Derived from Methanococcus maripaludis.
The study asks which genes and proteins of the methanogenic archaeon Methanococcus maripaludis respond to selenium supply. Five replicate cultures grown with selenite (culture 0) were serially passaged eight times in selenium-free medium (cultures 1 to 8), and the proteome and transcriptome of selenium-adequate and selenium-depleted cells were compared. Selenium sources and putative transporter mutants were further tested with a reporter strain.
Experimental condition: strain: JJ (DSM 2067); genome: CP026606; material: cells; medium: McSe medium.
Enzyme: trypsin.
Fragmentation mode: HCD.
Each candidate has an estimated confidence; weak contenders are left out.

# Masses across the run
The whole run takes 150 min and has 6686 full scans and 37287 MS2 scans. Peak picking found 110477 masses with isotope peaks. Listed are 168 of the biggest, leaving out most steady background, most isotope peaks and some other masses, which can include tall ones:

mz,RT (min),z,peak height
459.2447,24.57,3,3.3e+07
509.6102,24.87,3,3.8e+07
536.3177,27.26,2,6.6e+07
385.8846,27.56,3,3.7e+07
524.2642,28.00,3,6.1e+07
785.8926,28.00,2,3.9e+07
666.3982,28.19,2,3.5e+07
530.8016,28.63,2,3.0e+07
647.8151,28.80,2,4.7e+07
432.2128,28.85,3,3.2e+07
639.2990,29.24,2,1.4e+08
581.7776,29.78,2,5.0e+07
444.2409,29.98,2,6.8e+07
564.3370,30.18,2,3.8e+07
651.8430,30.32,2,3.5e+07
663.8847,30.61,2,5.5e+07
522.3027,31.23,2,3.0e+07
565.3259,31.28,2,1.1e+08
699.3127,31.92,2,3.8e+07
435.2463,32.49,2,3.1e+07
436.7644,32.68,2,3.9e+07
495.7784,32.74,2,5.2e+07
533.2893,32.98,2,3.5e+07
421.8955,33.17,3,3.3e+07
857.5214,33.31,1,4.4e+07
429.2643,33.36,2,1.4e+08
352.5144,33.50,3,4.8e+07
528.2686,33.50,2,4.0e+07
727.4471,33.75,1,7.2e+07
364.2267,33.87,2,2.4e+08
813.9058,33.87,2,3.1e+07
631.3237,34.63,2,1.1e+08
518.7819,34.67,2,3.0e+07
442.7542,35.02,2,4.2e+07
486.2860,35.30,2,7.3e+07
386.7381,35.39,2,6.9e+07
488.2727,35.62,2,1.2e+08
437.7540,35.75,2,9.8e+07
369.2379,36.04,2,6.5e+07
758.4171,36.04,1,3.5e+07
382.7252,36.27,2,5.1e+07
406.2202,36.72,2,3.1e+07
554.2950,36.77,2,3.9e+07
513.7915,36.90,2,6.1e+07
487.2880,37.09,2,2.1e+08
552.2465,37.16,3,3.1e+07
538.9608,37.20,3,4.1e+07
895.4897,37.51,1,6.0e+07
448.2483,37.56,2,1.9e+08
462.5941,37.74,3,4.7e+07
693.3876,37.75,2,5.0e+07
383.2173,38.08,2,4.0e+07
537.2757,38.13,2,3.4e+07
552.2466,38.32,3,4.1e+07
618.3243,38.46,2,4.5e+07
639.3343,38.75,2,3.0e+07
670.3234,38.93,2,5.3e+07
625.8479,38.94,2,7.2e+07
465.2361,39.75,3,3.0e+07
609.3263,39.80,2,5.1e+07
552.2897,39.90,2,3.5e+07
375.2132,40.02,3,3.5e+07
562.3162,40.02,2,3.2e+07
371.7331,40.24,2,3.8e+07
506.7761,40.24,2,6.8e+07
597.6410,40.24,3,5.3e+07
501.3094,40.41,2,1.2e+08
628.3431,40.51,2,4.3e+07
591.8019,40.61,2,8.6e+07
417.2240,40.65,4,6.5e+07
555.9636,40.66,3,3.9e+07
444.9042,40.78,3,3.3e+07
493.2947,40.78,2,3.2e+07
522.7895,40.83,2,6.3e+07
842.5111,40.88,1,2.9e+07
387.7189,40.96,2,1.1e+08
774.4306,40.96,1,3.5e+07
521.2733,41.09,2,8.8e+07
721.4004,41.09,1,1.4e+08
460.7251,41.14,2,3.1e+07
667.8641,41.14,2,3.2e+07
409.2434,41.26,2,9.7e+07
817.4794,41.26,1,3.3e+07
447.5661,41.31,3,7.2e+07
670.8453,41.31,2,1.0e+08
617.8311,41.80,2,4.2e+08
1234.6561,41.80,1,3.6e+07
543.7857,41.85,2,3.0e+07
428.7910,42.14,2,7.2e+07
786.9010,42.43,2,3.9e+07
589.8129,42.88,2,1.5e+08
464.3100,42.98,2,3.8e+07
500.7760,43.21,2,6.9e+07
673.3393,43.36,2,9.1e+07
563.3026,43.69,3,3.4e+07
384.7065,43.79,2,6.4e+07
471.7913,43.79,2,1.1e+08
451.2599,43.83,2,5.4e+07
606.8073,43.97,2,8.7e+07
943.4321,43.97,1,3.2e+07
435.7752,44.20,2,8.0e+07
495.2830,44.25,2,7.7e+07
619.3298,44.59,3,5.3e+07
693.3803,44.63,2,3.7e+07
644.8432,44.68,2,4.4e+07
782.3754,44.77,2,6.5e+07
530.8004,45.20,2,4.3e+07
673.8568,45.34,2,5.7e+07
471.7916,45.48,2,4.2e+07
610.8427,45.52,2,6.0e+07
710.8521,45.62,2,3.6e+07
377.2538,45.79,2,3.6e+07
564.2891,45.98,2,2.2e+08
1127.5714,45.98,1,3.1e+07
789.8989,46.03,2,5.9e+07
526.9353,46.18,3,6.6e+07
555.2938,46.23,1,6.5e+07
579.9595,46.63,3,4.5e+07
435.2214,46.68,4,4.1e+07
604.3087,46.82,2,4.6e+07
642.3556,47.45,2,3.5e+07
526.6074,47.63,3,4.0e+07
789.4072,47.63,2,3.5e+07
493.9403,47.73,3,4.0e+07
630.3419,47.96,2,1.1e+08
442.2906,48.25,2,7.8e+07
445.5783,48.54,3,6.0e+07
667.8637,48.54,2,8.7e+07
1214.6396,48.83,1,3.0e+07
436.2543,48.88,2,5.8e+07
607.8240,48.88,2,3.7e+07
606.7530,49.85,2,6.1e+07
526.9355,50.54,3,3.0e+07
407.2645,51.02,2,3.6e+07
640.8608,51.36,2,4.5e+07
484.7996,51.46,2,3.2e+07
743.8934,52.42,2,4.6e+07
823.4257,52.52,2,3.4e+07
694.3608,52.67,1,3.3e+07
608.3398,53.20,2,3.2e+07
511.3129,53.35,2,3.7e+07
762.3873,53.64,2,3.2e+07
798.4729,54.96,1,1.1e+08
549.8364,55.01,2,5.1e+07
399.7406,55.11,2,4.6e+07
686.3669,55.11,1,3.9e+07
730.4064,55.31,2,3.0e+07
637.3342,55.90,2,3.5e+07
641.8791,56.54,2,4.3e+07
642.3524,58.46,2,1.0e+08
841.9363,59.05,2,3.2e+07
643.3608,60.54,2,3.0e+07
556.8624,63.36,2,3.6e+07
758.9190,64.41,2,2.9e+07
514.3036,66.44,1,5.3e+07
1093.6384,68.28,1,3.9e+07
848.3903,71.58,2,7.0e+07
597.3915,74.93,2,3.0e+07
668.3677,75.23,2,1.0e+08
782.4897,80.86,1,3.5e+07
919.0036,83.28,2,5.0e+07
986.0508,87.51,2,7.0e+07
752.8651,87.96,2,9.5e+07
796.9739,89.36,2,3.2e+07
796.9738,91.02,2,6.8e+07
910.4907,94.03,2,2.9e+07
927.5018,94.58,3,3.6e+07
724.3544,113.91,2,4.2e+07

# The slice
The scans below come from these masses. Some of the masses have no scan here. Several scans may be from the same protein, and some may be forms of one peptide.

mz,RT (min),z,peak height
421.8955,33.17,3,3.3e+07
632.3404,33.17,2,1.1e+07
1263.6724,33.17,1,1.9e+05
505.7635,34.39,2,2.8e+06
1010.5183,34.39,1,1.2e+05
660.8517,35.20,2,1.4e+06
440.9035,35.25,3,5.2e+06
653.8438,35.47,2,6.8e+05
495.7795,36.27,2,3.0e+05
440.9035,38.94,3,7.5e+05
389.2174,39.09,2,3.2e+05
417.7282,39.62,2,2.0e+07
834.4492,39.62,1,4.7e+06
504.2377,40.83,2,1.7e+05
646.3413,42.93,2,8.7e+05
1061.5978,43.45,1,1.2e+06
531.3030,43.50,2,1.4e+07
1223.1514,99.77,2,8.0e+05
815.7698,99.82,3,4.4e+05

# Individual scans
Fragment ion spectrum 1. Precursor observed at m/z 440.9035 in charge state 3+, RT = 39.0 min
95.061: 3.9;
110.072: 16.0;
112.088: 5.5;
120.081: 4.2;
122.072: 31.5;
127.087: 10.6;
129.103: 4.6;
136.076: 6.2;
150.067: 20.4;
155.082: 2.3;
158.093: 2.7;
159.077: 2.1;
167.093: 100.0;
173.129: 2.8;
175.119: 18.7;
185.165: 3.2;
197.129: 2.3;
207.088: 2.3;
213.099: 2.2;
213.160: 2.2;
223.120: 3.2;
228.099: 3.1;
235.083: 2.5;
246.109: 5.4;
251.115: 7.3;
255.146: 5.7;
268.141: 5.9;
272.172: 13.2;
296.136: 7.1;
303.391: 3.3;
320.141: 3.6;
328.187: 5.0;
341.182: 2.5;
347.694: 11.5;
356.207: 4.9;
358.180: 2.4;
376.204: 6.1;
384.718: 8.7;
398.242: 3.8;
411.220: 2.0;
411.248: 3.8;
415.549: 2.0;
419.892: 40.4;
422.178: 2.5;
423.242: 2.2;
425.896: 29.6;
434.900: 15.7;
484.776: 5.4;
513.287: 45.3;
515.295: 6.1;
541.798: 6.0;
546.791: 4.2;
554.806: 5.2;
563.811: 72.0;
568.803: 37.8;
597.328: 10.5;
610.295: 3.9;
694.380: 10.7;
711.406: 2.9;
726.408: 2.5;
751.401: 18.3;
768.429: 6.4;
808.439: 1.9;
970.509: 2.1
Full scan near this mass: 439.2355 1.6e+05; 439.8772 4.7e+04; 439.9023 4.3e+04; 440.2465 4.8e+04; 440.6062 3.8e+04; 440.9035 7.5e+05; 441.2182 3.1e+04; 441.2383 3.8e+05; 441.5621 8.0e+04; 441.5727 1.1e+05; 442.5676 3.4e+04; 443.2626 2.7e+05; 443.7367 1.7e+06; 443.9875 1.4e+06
Peak labels:
- y1 +R, 175.119
- y2 +P, 272.172
- y5 +PWR, 711.406
- y5^2, 356.207
- y6 +G, 768.429
- y6^2, 384.718
- y8^2 +SI, 484.776
- y9^2 +G, 513.287
- y10^2 +T, 563.811
- b2 +H(+57.02)T, 296.136
- b6, 610.295
- y1-17, 158.093
- y2-17, 255.146
- y3-17, 411.248
- y4-17, 597.328
- y5-17, 694.380
- y5-17^2, 347.694
- y6-17, 751.401
- y6-17^2, 376.204
- y10-18^2, 554.806
- b4-18, 422.178
- a1, 167.093
- a2, 268.141
- precursor-18^3, 434.900
- int GP-28, 127.087
- int GP, 155.082
- int TG, 159.077
- int TGS-18, 228.099
- int TGS, 246.109
- immonium H, 110.072
- immonium R-17, 112.088
Ranked matches:
#1 H(+57.02)TGSIGPWRPR [medium]
#2 (+57.02)-HTGSIGPWRPR [very low]
Protein: Large ribosomal subunit protein uL3 (rpl3, Q6LX10)

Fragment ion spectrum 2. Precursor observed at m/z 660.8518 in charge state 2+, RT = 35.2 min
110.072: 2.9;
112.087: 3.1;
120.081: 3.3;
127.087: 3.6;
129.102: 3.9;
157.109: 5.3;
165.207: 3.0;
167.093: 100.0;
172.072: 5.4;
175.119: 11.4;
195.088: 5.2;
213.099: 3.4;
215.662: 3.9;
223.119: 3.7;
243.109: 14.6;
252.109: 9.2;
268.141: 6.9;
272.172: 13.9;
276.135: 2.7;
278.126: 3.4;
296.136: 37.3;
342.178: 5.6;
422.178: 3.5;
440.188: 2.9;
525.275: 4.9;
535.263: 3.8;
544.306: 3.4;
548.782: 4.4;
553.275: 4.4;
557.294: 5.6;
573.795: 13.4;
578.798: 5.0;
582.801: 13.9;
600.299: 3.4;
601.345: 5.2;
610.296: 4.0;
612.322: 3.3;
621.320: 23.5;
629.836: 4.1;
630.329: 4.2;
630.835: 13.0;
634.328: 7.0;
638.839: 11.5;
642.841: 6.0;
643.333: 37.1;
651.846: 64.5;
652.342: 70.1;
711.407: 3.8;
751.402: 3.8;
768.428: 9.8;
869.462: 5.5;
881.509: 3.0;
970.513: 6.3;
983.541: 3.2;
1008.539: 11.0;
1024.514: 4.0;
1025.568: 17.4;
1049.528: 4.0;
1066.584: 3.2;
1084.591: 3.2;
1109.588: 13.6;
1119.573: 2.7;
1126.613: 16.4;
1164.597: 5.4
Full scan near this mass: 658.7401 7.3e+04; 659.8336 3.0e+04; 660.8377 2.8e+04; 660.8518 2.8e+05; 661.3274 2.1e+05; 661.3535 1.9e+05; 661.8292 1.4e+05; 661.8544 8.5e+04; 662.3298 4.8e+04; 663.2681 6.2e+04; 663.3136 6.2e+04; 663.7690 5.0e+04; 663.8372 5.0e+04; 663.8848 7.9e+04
Peak labels:
- y1 +R, 175.119
- y2 +P, 272.172
- y5 +PWR, 711.407
- y6 +G, 768.428
- y7 +I, 881.509
- y9 +GS, 1025.568
- y10 +T, 1126.613
- b2 +H(+57.02)T, 296.136
- b4 +GS, 440.188
- b5 +I, 553.275
- b6 +G, 610.296
- b9 +PWR, 1049.528
- b10^2 +P, 573.795
- y1-18, 157.109
- y6-17, 751.402
- y9-17, 1008.539
- y10-17, 1109.588
- b2-18, 278.126
- b4-18, 422.178
- b5-18, 535.263
- a1, 167.093
- a2, 268.141
- a5, 525.275
- precursor-18^2, 651.846
- precursor-17^2, 652.342
- immonium H, 110.072
- immonium R-17, 112.087
Ranked matches:
#1 H(+57.02)TGSIGPWRPR [fairly high]
Protein: Large ribosomal subunit protein uL3 (rpl3, Q6LX10)

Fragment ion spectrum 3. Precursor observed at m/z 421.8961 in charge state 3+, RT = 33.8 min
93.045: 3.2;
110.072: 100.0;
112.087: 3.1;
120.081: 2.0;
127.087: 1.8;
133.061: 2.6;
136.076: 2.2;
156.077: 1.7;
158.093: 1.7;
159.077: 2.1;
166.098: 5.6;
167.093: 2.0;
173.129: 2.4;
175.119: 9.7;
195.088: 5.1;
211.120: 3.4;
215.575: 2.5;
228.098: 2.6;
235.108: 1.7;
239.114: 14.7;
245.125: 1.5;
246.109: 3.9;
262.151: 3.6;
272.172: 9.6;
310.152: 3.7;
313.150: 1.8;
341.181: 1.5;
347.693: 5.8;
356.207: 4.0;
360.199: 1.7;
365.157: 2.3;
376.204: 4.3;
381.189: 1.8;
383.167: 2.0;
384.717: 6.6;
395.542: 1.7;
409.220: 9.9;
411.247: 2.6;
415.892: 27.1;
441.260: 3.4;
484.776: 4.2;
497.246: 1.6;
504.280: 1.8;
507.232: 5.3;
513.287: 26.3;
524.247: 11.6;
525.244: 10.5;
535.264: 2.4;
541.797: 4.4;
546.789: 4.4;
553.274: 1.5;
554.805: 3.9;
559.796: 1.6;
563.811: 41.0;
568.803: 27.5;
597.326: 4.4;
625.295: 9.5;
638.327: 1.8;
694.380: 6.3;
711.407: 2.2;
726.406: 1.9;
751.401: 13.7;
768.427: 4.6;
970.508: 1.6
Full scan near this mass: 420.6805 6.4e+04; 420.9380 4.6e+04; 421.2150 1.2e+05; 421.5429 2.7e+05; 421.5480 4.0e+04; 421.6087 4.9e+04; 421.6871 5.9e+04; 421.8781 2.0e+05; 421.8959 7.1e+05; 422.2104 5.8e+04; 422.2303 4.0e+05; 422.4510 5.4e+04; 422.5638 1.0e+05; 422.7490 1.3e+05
Against scan 2, the neutral mass is about 57.02 Da lighter. Shared peaks include scan 2's y1, y2, y5 and y6. Shifted by that mass: that scan's b2 to 239.114, b4 to 383.167, b6 to 553.274.
Peak labels:
- y1 +R, 175.119
- y2 +P, 272.172
- y5 +PWR, 711.407
- y5^2, 356.207
- y6 +G, 768.427
- y6^2, 384.717
- y7^2 +I, 441.260
- y8^2 +S, 484.776
- y9^2 +G, 513.287
- y10^2 +T, 563.811
- b2 +HT, 239.114
- b4 +GS, 383.167
- b6 +IG, 553.274
- y1-17, 158.093
- y3-17, 411.247
- y4-17, 597.326
- y5-17, 694.380
- y5-17^2, 347.693
- y6-17, 751.401
- y6-17^2, 376.204
- y9-18^2, 504.280
- y10-18^2, 554.805
- b4-18, 365.157
- b6-18, 535.264
- a2, 211.120
- precursor-18^3, 415.892
- int TG, 159.077
- int TGS-18, 228.098
- int TGS, 246.109
- immonium H, 110.072
- immonium R-17, 112.087
Ranked matches:
#1 HTGSIGPWRPR [high]
Protein: Large ribosomal subunit protein uL3 (rpl3, Q6LX10)

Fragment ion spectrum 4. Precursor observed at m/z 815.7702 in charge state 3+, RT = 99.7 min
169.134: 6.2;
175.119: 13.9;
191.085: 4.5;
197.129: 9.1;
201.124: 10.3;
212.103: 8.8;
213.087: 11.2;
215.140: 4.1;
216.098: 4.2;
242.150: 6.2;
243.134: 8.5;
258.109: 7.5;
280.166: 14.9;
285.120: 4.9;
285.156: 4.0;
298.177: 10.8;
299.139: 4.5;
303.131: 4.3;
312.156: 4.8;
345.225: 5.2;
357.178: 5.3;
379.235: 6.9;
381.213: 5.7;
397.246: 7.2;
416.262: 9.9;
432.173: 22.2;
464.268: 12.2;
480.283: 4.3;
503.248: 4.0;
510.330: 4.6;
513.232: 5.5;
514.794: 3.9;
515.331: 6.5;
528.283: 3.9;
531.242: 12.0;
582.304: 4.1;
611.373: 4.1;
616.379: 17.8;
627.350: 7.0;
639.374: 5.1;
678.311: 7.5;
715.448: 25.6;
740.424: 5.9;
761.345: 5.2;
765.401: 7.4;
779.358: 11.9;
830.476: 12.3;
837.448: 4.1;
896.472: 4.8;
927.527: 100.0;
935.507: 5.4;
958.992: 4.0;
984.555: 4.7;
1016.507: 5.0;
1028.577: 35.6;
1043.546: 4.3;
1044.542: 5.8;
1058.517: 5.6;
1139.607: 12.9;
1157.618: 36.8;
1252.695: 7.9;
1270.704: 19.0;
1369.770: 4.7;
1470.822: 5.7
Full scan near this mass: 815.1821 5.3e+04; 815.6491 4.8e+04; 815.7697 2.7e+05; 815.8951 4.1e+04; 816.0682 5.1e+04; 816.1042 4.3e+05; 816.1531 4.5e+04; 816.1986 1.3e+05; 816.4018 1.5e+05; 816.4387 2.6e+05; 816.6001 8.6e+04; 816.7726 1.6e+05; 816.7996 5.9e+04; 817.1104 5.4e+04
Peak labels:
- y1 +R, 175.119
- y3 +GI, 345.225
- y4 +A, 416.262
- y5 +V, 515.331
- y6 +T, 616.379
- y7 +V, 715.448
- y8 +D, 830.476
- y9 +P, 927.527
- y9^2, 464.268
- y10 +T, 1028.577
- y10^2, 514.794
- y11 +E, 1157.618
- y12 +L, 1270.704
- y13 +V, 1369.770
- y14 +T, 1470.822
- b3 +SSQ, 303.131
- b4 +E, 432.173
- b5 +V, 531.242
- b6 +F, 678.311
- b7 +T, 779.358
- y11-18, 1139.607
- y12-18, 1252.695
- b3-18, 285.120
- b5-18, 513.232
- b7-18, 761.345
- b10-18, 1058.517
- a5, 503.248
- int PV-28, 169.134
- int PV, 197.129
- int VT, 201.124
- int PD, 213.087
- int LE-28, 215.140
- int SQ, 216.098
- int AGI, 242.150
- int LE, 243.134
- int QE, 258.109
- int TPV-18, 280.166
- int TPV, 298.177
- int PDV, 312.156
- int QEV, 357.178
- int PVTV, 397.246
- int PVTVL, 510.330
- int PVTVLE, 639.374
Ranked matches:
#1 SSQEVFTPVTVLETPDVTVAGIR [high]
Protein: Large ribosomal subunit protein uL3 (rpl3, Q6LX10)

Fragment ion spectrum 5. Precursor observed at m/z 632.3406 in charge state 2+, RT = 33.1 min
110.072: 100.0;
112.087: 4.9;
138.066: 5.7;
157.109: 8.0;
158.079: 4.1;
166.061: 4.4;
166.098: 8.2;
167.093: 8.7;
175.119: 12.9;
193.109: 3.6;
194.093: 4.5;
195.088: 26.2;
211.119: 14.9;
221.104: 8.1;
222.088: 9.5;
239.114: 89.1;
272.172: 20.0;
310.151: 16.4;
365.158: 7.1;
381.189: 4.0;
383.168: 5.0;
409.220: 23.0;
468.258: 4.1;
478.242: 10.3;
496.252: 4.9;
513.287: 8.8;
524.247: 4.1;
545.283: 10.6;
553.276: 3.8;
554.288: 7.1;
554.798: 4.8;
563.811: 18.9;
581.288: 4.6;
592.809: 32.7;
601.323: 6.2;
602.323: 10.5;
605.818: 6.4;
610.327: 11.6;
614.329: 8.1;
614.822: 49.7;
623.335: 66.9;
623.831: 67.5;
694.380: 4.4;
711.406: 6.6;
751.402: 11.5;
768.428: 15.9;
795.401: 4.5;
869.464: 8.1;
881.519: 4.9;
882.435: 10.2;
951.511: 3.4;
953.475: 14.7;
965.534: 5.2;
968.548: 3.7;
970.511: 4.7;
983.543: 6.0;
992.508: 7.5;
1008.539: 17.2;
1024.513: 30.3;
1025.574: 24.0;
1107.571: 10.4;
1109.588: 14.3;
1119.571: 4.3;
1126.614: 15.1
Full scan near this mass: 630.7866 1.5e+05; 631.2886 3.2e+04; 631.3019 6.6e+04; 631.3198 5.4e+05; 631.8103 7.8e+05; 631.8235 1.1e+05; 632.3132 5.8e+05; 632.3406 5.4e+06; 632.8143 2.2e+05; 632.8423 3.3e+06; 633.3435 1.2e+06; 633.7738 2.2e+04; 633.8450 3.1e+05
Same neutral mass as scan 3, at another charge. Shared peaks include that scan's b4, b6, y1, y2, y5, y6, y9^2 and y10^2.
Peak labels:
- y1 +R, 175.119
- y2 +P, 272.172
- y5 +PWR, 711.406
- y6 +G, 768.428
- y7 +I, 881.519
- y8 +S, 968.548
- y9 +G, 1025.574
- y9^2, 513.287
- y10 +T, 1126.614
- y10^2, 563.811
- b2 +HT, 239.114
- b4 +GS, 383.168
- b5 +I, 496.252
- b6 +G, 553.276
- b9 +PWR, 992.508
- b10^2 +P, 545.283
- y1-18, 157.109
- y5-17, 694.380
- y6-17, 751.402
- y8-17, 951.511
- y9-17, 1008.539
- y10-17, 1109.588
- b2-18, 221.104
- b4-18, 365.158
- b5-18, 478.242
- a2, 211.119
- a5, 468.258
- precursor-18^2, 623.335
- precursor-17^2, 623.831
- immonium H, 110.072
- immonium R-17, 112.087
Ranked matches:
#1 HTGSIGPWRPR [high]
Protein: Large ribosomal subunit protein uL3 (rpl3, Q6LX10)

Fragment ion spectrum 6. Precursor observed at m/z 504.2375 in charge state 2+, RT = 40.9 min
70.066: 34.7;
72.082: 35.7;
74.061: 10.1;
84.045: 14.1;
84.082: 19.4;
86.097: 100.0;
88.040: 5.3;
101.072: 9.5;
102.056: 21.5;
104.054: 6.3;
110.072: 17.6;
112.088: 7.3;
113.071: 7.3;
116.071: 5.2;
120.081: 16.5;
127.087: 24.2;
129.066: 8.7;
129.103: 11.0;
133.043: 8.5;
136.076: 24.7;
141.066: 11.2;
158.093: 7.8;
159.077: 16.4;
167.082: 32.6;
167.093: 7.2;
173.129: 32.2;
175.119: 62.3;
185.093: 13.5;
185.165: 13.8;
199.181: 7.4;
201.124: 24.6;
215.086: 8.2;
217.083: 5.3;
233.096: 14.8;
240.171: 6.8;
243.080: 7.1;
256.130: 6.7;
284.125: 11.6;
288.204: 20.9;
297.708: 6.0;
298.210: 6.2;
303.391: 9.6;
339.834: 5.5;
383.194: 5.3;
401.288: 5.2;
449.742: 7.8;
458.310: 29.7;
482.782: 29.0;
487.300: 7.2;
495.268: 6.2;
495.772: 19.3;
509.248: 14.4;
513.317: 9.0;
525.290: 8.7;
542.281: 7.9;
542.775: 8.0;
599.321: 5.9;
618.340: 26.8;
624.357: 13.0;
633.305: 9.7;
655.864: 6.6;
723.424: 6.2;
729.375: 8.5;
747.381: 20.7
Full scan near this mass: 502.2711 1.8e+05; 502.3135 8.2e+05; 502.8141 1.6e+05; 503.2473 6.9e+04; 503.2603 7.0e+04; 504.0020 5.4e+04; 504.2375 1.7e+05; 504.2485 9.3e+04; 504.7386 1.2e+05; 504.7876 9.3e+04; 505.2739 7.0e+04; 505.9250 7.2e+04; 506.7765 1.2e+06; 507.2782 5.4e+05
Peak labels:
- y1 +R, 175.119
- y2 +L, 288.204
- y3 +I, 401.288
- y4 +G, 458.310
- y5 +C(+57.02), 618.340
- y6 +E, 747.381
- y1-17, 158.093
- y6-18, 729.375
- b2-18, 243.080
- a1, 102.056
- a2, 233.096
- immonium E-18, 84.045
- immonium L/I, 86.097
- immonium M, 104.054
- immonium R-17, 112.088
- immonium C(cam), 133.043
Ranked matches:
#1 EMEC(+57.02)GILR [high]
Protein: Carbamoyl phosphate synthase-like protein (HNP94_001759, A0A2L1CAV9)

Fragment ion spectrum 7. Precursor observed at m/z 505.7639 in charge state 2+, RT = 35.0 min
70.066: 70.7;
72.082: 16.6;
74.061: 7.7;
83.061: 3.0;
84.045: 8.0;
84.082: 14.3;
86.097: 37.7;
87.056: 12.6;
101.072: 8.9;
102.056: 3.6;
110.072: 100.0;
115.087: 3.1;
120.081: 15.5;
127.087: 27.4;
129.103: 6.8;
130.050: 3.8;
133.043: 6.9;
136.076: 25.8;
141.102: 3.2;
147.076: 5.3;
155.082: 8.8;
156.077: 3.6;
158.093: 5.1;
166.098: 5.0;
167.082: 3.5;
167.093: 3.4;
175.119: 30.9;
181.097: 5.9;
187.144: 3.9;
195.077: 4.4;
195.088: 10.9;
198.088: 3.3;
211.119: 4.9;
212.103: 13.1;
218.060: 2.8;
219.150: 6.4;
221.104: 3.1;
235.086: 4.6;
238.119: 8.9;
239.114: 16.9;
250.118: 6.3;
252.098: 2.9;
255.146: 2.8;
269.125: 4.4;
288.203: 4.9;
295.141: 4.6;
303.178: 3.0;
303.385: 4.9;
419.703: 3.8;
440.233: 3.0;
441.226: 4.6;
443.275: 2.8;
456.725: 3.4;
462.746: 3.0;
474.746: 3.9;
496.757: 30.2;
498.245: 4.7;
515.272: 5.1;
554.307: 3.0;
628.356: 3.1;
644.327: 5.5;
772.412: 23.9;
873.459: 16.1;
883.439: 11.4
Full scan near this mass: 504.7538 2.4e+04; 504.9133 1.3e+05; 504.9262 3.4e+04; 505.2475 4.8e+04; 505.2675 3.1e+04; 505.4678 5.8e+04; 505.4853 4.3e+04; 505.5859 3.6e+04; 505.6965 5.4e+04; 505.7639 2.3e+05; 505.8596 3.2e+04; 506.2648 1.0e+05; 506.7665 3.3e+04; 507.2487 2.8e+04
Against scan 3, the neutral mass is about 253.15 Da lighter. The peaks in common include that scan's b2 and y1. Moved by the same mass: scan 3's y6 to 515.272 (y4 here).
Peak labels:
- y1 +R, 175.119
- y4 +GPW, 515.272
- y5 +I, 628.356
- y7 +GS, 772.412
- y8 +T, 873.459
- b2 +HT, 239.114
- y1-17, 158.093
- y3-17, 441.226
- y4-17, 498.245
- b2-18, 221.104
- a2, 211.119
- precursor-18^2, 496.757
- int GP-28, 127.087
- int GP, 155.082
- immonium P, 70.066
- immonium T, 74.061
- immonium L/I, 86.097
- immonium H, 110.072
Ranked matches:
#1 HTGSIGPWR [high]
Protein: Large ribosomal subunit protein uL3 (rpl3, Q6LX10)

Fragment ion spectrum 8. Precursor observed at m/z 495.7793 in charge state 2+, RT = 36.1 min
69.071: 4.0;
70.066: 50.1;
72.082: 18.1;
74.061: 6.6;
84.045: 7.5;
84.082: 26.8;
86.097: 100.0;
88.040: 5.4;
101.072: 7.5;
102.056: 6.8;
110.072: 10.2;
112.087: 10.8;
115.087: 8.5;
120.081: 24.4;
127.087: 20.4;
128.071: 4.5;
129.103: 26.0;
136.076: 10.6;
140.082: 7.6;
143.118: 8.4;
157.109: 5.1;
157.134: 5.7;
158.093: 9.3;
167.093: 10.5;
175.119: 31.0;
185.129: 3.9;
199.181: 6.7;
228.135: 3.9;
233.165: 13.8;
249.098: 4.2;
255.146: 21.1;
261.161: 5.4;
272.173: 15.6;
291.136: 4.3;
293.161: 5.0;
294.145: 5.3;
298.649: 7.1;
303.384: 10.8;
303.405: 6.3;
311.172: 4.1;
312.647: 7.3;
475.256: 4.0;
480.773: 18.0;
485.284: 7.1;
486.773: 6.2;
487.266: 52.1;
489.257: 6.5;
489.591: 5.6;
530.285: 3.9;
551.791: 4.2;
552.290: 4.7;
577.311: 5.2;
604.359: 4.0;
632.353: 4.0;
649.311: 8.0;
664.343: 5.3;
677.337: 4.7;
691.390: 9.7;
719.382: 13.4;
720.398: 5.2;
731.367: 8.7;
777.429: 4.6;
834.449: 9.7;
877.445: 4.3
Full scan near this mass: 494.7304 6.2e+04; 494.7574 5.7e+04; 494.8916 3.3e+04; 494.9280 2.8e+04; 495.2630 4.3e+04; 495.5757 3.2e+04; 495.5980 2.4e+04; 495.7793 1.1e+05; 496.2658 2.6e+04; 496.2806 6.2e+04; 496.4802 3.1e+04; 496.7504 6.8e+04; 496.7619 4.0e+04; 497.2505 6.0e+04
Peak labels:
- y1 +R, 175.119
- y2 +P, 272.173
- y5 +AFS, 577.311
- y7 +SL, 777.429
- y8 +G, 834.449
- b5, 485.284
- b6 +F, 632.353
- b7 +S, 719.382
- y1-18, 157.109
- y1-17, 158.093
- y2-17, 255.146
- a6, 604.359
- a7, 691.390
- precursor-18^2, 486.773
- precursor-17^2, 487.266
- int LA-28, 157.134
- int LA, 185.129
- immonium P, 70.066
- immonium L/I, 86.097
- immonium R-17, 112.087
- immonium F, 120.081
Ranked matches:
#1 RGSLAFSPR [high]
Protein: Large ribosomal subunit protein uL3 (rpl3, Q6LX10)

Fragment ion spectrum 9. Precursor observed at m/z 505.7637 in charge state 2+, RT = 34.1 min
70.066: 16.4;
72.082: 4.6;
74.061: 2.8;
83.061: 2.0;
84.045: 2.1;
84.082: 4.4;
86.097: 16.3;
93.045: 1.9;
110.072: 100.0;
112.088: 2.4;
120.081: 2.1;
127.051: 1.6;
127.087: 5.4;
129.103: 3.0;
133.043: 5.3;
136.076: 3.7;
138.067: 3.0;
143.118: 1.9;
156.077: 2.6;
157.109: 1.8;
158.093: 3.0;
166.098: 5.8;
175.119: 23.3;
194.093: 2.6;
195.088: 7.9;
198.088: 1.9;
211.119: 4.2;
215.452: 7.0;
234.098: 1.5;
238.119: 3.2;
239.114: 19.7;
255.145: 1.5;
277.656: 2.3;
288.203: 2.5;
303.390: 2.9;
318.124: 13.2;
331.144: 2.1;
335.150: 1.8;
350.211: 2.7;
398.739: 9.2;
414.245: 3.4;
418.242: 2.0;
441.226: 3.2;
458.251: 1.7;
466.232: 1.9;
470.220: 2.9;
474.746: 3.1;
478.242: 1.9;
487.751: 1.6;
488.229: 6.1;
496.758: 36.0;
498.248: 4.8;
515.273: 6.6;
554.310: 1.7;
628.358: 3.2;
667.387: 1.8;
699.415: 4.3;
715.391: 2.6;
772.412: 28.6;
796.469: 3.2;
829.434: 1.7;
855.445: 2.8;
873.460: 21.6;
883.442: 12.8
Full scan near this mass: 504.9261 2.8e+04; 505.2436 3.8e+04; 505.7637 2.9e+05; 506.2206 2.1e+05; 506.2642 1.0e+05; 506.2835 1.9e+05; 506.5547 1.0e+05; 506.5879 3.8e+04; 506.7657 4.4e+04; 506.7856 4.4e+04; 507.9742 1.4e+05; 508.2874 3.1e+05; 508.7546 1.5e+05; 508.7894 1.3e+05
The same precursor as scan 7. The peaks in common include scan 7's b2, y1, y4, y5, y7 and y8.
Peak labels:
- y1 +R, 175.119
- y3 +PW, 458.251
- y4 +G, 515.273
- y5 +I, 628.358
- y6 +S, 715.391
- y7 +G, 772.412
- y8 +T, 873.460
- b2 +HT, 239.114
- y1-18, 157.109
- y1-17, 158.093
- y3-17, 441.226
- y4-17, 498.248
- y8-18, 855.445
- b5-18, 478.242
- a2, 211.119
- precursor-18^2, 496.758
- immonium P, 70.066
- immonium T, 74.061
- immonium L/I, 86.097
- immonium H, 110.072
- immonium R-17, 112.088
Ranked matches:
#1 HTGSIGPWR [high]
Protein: Large ribosomal subunit protein uL3 (rpl3, Q6LX10)

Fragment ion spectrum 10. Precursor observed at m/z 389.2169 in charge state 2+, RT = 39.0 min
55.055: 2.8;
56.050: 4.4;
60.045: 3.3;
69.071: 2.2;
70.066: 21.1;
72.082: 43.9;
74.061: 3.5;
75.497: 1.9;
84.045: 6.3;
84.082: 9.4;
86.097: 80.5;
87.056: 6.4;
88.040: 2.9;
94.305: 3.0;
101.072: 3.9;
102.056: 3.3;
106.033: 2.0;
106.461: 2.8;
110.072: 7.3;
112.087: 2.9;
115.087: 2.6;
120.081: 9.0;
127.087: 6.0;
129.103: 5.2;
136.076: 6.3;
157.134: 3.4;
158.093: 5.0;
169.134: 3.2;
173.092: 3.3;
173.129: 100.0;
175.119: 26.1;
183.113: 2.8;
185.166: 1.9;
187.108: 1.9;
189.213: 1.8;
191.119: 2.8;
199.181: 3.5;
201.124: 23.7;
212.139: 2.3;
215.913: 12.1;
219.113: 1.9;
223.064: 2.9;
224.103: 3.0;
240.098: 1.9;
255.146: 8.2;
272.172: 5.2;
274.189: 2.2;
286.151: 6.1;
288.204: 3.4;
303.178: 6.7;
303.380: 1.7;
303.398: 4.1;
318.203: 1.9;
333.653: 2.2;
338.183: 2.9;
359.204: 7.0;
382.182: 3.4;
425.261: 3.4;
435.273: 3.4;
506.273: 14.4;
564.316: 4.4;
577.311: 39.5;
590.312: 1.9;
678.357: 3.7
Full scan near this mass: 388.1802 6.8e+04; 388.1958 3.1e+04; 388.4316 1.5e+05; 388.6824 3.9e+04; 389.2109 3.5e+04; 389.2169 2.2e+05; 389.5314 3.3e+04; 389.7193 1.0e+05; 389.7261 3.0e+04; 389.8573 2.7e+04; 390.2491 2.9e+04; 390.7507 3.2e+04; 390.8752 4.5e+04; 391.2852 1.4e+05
Against scan 8, the neutral mass is about 213.12 Da lighter. Shared peaks include that scan's y1, y2 and y5.
Peak labels:
- y1 +R, 175.119
- y2 +P, 272.172
- y3 +S, 359.204
- y4 +F, 506.273
- y5 +A, 577.311
- b2 +SL, 201.124
- y1-17, 158.093
- y2-17, 255.146
- b2-18, 183.113
- a1, 60.045
- a2, 173.129
- int AF-28, 191.119
- int AF, 219.113
- immonium P, 70.066
- immonium L/I, 86.097
- immonium R-17, 112.087
- immonium F, 120.081
Ranked matches:
#1 SLAFSPR [high]
Protein: Large ribosomal subunit protein uL3 (rpl3, Q6LX10)

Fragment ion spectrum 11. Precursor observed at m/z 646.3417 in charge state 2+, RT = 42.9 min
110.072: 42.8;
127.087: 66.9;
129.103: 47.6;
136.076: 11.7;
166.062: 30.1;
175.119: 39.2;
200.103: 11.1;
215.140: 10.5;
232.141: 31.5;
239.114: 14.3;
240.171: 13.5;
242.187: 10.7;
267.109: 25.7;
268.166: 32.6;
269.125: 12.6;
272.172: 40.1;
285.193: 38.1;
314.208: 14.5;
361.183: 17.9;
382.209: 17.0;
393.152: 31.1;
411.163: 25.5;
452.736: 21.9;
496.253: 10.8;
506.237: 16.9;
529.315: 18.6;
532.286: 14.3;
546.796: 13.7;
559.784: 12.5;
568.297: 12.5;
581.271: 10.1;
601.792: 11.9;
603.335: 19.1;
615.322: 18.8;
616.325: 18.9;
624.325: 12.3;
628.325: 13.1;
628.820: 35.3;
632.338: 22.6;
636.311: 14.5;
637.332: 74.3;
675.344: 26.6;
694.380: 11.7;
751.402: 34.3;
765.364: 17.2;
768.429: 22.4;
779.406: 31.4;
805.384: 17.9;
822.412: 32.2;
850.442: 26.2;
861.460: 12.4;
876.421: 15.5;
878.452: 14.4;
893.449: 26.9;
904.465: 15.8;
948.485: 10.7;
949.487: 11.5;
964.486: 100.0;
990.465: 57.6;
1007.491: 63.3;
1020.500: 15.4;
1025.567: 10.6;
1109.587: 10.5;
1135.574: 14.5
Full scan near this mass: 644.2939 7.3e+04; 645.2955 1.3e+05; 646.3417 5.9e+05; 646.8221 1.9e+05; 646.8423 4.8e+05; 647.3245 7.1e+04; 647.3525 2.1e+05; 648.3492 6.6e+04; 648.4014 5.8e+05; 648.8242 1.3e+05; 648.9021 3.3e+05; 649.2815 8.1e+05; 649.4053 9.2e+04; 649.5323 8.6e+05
Relative to scan 5, this peptide measures about 28.00 Da heavier. Recurring here: scan 5's y1, y2, y6 and y9. Shifted by that mass: scan 5's b2 to 267.109, b4 to 411.163, b6 to 581.271, b9 to 1020.500.
Peak labels:
- y1 +R, 175.119
- y2 +P, 272.172
- y6, 768.429
- y9 +GSI, 1025.567
- b1 +(+27.99)-H, 166.062
- b2 +T, 267.109
- b4 +GS, 411.163
- b6 +IG, 581.271
- b9 +PWR, 1020.500
- y5-17, 694.380
- y6-17, 751.402
- y10-17, 1109.587
- b4-18, 393.152
- b5-18, 506.237
- a2, 239.114
- precursor-18^2, 637.332
- int IGP, 268.166
- immonium H, 110.072
Ranked matches:
#1 (+27.99)-HTGSIGPWRPR [fairly high]
Protein: Large ribosomal subunit protein uL3 (rpl3, Q6LX10)

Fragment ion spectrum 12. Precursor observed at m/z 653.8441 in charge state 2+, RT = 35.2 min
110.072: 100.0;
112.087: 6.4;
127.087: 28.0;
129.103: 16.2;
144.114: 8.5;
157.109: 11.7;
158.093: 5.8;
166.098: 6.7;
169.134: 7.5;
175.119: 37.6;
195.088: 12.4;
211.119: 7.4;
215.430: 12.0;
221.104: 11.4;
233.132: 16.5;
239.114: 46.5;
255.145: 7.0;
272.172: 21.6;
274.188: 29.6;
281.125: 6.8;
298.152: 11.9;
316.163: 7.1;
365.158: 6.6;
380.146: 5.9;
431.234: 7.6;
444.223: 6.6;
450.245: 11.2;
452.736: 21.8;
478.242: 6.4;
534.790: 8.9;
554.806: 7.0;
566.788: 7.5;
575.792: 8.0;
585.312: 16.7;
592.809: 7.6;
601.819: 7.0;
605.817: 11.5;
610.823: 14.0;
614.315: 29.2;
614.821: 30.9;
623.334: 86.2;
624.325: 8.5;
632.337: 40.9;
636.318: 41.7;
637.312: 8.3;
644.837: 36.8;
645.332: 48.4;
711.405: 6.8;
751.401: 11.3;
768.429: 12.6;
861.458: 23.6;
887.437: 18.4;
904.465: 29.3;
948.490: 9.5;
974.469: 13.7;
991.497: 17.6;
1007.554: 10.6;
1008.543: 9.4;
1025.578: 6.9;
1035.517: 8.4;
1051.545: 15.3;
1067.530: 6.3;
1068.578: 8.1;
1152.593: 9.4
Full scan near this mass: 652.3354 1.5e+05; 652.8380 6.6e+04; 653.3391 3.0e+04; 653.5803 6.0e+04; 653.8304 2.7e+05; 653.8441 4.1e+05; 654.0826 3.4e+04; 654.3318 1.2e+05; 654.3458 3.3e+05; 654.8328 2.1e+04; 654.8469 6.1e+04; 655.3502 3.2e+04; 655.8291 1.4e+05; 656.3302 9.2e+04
Peak labels: -
Ranked matches: unidentified

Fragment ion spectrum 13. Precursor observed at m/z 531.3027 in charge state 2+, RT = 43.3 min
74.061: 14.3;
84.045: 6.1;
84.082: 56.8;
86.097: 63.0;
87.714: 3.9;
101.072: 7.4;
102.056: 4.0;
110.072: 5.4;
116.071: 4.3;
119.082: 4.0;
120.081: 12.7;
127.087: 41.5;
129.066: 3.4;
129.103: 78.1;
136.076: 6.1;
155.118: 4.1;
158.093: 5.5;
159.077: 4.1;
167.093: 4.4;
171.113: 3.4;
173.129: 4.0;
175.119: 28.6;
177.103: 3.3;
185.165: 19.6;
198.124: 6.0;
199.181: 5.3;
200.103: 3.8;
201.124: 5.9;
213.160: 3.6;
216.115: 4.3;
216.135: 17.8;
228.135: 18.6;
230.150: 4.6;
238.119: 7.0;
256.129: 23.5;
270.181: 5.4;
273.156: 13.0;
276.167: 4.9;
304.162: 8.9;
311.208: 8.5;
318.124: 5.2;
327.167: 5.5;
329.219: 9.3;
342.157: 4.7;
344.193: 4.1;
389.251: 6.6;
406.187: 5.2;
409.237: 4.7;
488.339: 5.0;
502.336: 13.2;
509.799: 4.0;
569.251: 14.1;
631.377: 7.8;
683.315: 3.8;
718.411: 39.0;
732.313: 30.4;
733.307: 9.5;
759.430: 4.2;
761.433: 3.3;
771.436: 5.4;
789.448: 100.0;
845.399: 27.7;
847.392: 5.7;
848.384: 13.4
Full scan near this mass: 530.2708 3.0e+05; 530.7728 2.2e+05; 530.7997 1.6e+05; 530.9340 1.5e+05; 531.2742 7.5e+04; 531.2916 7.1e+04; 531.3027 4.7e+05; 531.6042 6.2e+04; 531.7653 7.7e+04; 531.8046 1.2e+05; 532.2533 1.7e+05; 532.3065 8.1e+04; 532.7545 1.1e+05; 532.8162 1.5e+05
Peak labels:
- y1 +R, 175.119
- y2 +T, 276.167
- y3 +L, 389.251
- y4 +L, 502.336
- y5 +E, 631.377
- y6 +S, 718.411
- y7 +A, 789.448
- b2 +TK(+43.01), 273.156
- b3 +A, 344.193
- b4^2 +S, 216.115
- y1-17, 158.093
- y7-18, 771.436
- b2-17, 256.129
- b3-17, 327.167
- a1, 74.061
- immonium E-18, 84.045
- immonium L/I, 86.097
- immonium E, 102.056
Ranked matches:
#1 TK(+43.01)ASELLTR [fairly high]
Protein: R-phenyllactate dehydratase activator (fldI_1, A0A2L1C919)

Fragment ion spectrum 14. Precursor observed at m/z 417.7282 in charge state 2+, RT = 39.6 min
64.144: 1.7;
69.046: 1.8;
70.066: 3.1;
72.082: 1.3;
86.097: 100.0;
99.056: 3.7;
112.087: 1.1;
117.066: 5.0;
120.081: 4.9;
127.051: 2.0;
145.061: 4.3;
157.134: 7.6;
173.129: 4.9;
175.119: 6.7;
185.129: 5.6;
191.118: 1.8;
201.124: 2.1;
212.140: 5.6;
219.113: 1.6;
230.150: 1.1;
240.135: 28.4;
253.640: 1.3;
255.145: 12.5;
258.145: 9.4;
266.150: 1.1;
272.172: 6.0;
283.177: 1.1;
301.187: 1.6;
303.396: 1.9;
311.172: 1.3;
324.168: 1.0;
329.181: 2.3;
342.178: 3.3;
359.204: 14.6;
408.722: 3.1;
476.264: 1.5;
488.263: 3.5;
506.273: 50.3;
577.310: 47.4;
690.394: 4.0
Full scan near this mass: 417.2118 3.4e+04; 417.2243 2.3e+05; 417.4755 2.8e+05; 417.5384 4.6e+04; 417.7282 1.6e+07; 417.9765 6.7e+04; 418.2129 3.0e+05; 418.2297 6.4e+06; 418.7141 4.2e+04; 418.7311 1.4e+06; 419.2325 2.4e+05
Relative to scan 10, this peptide measures about 57.02 Da heavier. Shared peaks include that scan's y1, y2, y3, y4 and y5. Shifted by that mass: that scan's b2 to 258.145 (b3 here).
Peak labels:
- y1 +R, 175.119
- y2 +P, 272.172
- y3 +S, 359.204
- y4 +F, 506.273
- y4^2, 253.640
- y5 +A, 577.310
- y6 +L, 690.394
- b2 +GS, 145.061
- b3 +L, 258.145
- b4 +A, 329.181
- y2-17, 255.145
- y3-17, 342.178
- y4-18, 488.263
- b2-18, 127.051
- b3-18, 240.135
- b4-18, 311.172
- a2, 117.066
- a3, 230.150
- a4, 301.187
- precursor-18^2, 408.722
- int LA-28, 157.134
- int SL-28, 173.129
- int LA, 185.129
- int AF-28, 191.118
- int SL, 201.124
- int AF, 219.113
- immonium P, 70.066
- immonium L/I, 86.097
- immonium R-17, 112.087
- immonium F, 120.081
Ranked matches:
#1 GSLAFSPR [high]
Protein: Large ribosomal subunit protein uL3 (rpl3, Q6LX10)

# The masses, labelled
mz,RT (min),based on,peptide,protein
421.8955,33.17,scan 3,HTGSIGPWRPR,rpl3
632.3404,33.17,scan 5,HTGSIGPWRPR,rpl3
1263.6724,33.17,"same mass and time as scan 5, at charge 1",HTGSIGPWRPR,rpl3
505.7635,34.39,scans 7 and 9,HTGSIGPWR,rpl3
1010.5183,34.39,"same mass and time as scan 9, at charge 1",HTGSIGPWR,rpl3
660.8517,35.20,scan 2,H(+57.02)TGSIGPWRPR,rpl3
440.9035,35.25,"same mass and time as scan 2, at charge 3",H(+57.02)TGSIGPWRPR,rpl3
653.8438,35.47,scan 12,unknown,-
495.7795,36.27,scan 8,RGSLAFSPR,rpl3
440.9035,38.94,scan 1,H(+57.02)TGSIGPWRPR (site uncertain),rpl3
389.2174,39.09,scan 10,SLAFSPR,rpl3
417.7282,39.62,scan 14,GSLAFSPR,rpl3
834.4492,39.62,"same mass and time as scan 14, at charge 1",GSLAFSPR,rpl3
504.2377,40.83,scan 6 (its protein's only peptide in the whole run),EMEC(+57.02)GILR,Carbamoyl phosphate synthase-like protein (A0A2L1CAV9) (rests on one peptide)
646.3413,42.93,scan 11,(+27.99)-HTGSIGPWRPR,rpl3
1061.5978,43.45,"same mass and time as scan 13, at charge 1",TK(+43.01)ASELLTR,R-phenyllactate dehydratase activator (A0A2L1C919)
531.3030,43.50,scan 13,TK(+43.01)ASELLTR,R-phenyllactate dehydratase activator (A0A2L1C919)
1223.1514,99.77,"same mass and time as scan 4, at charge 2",SSQEVFTPVTVLETPDVTVAGIR,rpl3
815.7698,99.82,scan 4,SSQEVFTPVTVLETPDVTVAGIR,rpl3

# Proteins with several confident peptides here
- Scans 1, 2, 3, 4, 5, 7, 8, 9, 10, 11 and 14: 6 peptides of Large ribosomal subunit protein uL3 (rpl3, Q6LX10). These scans cover residues 10-18, 64-86 and 230-240 of its 334 residues.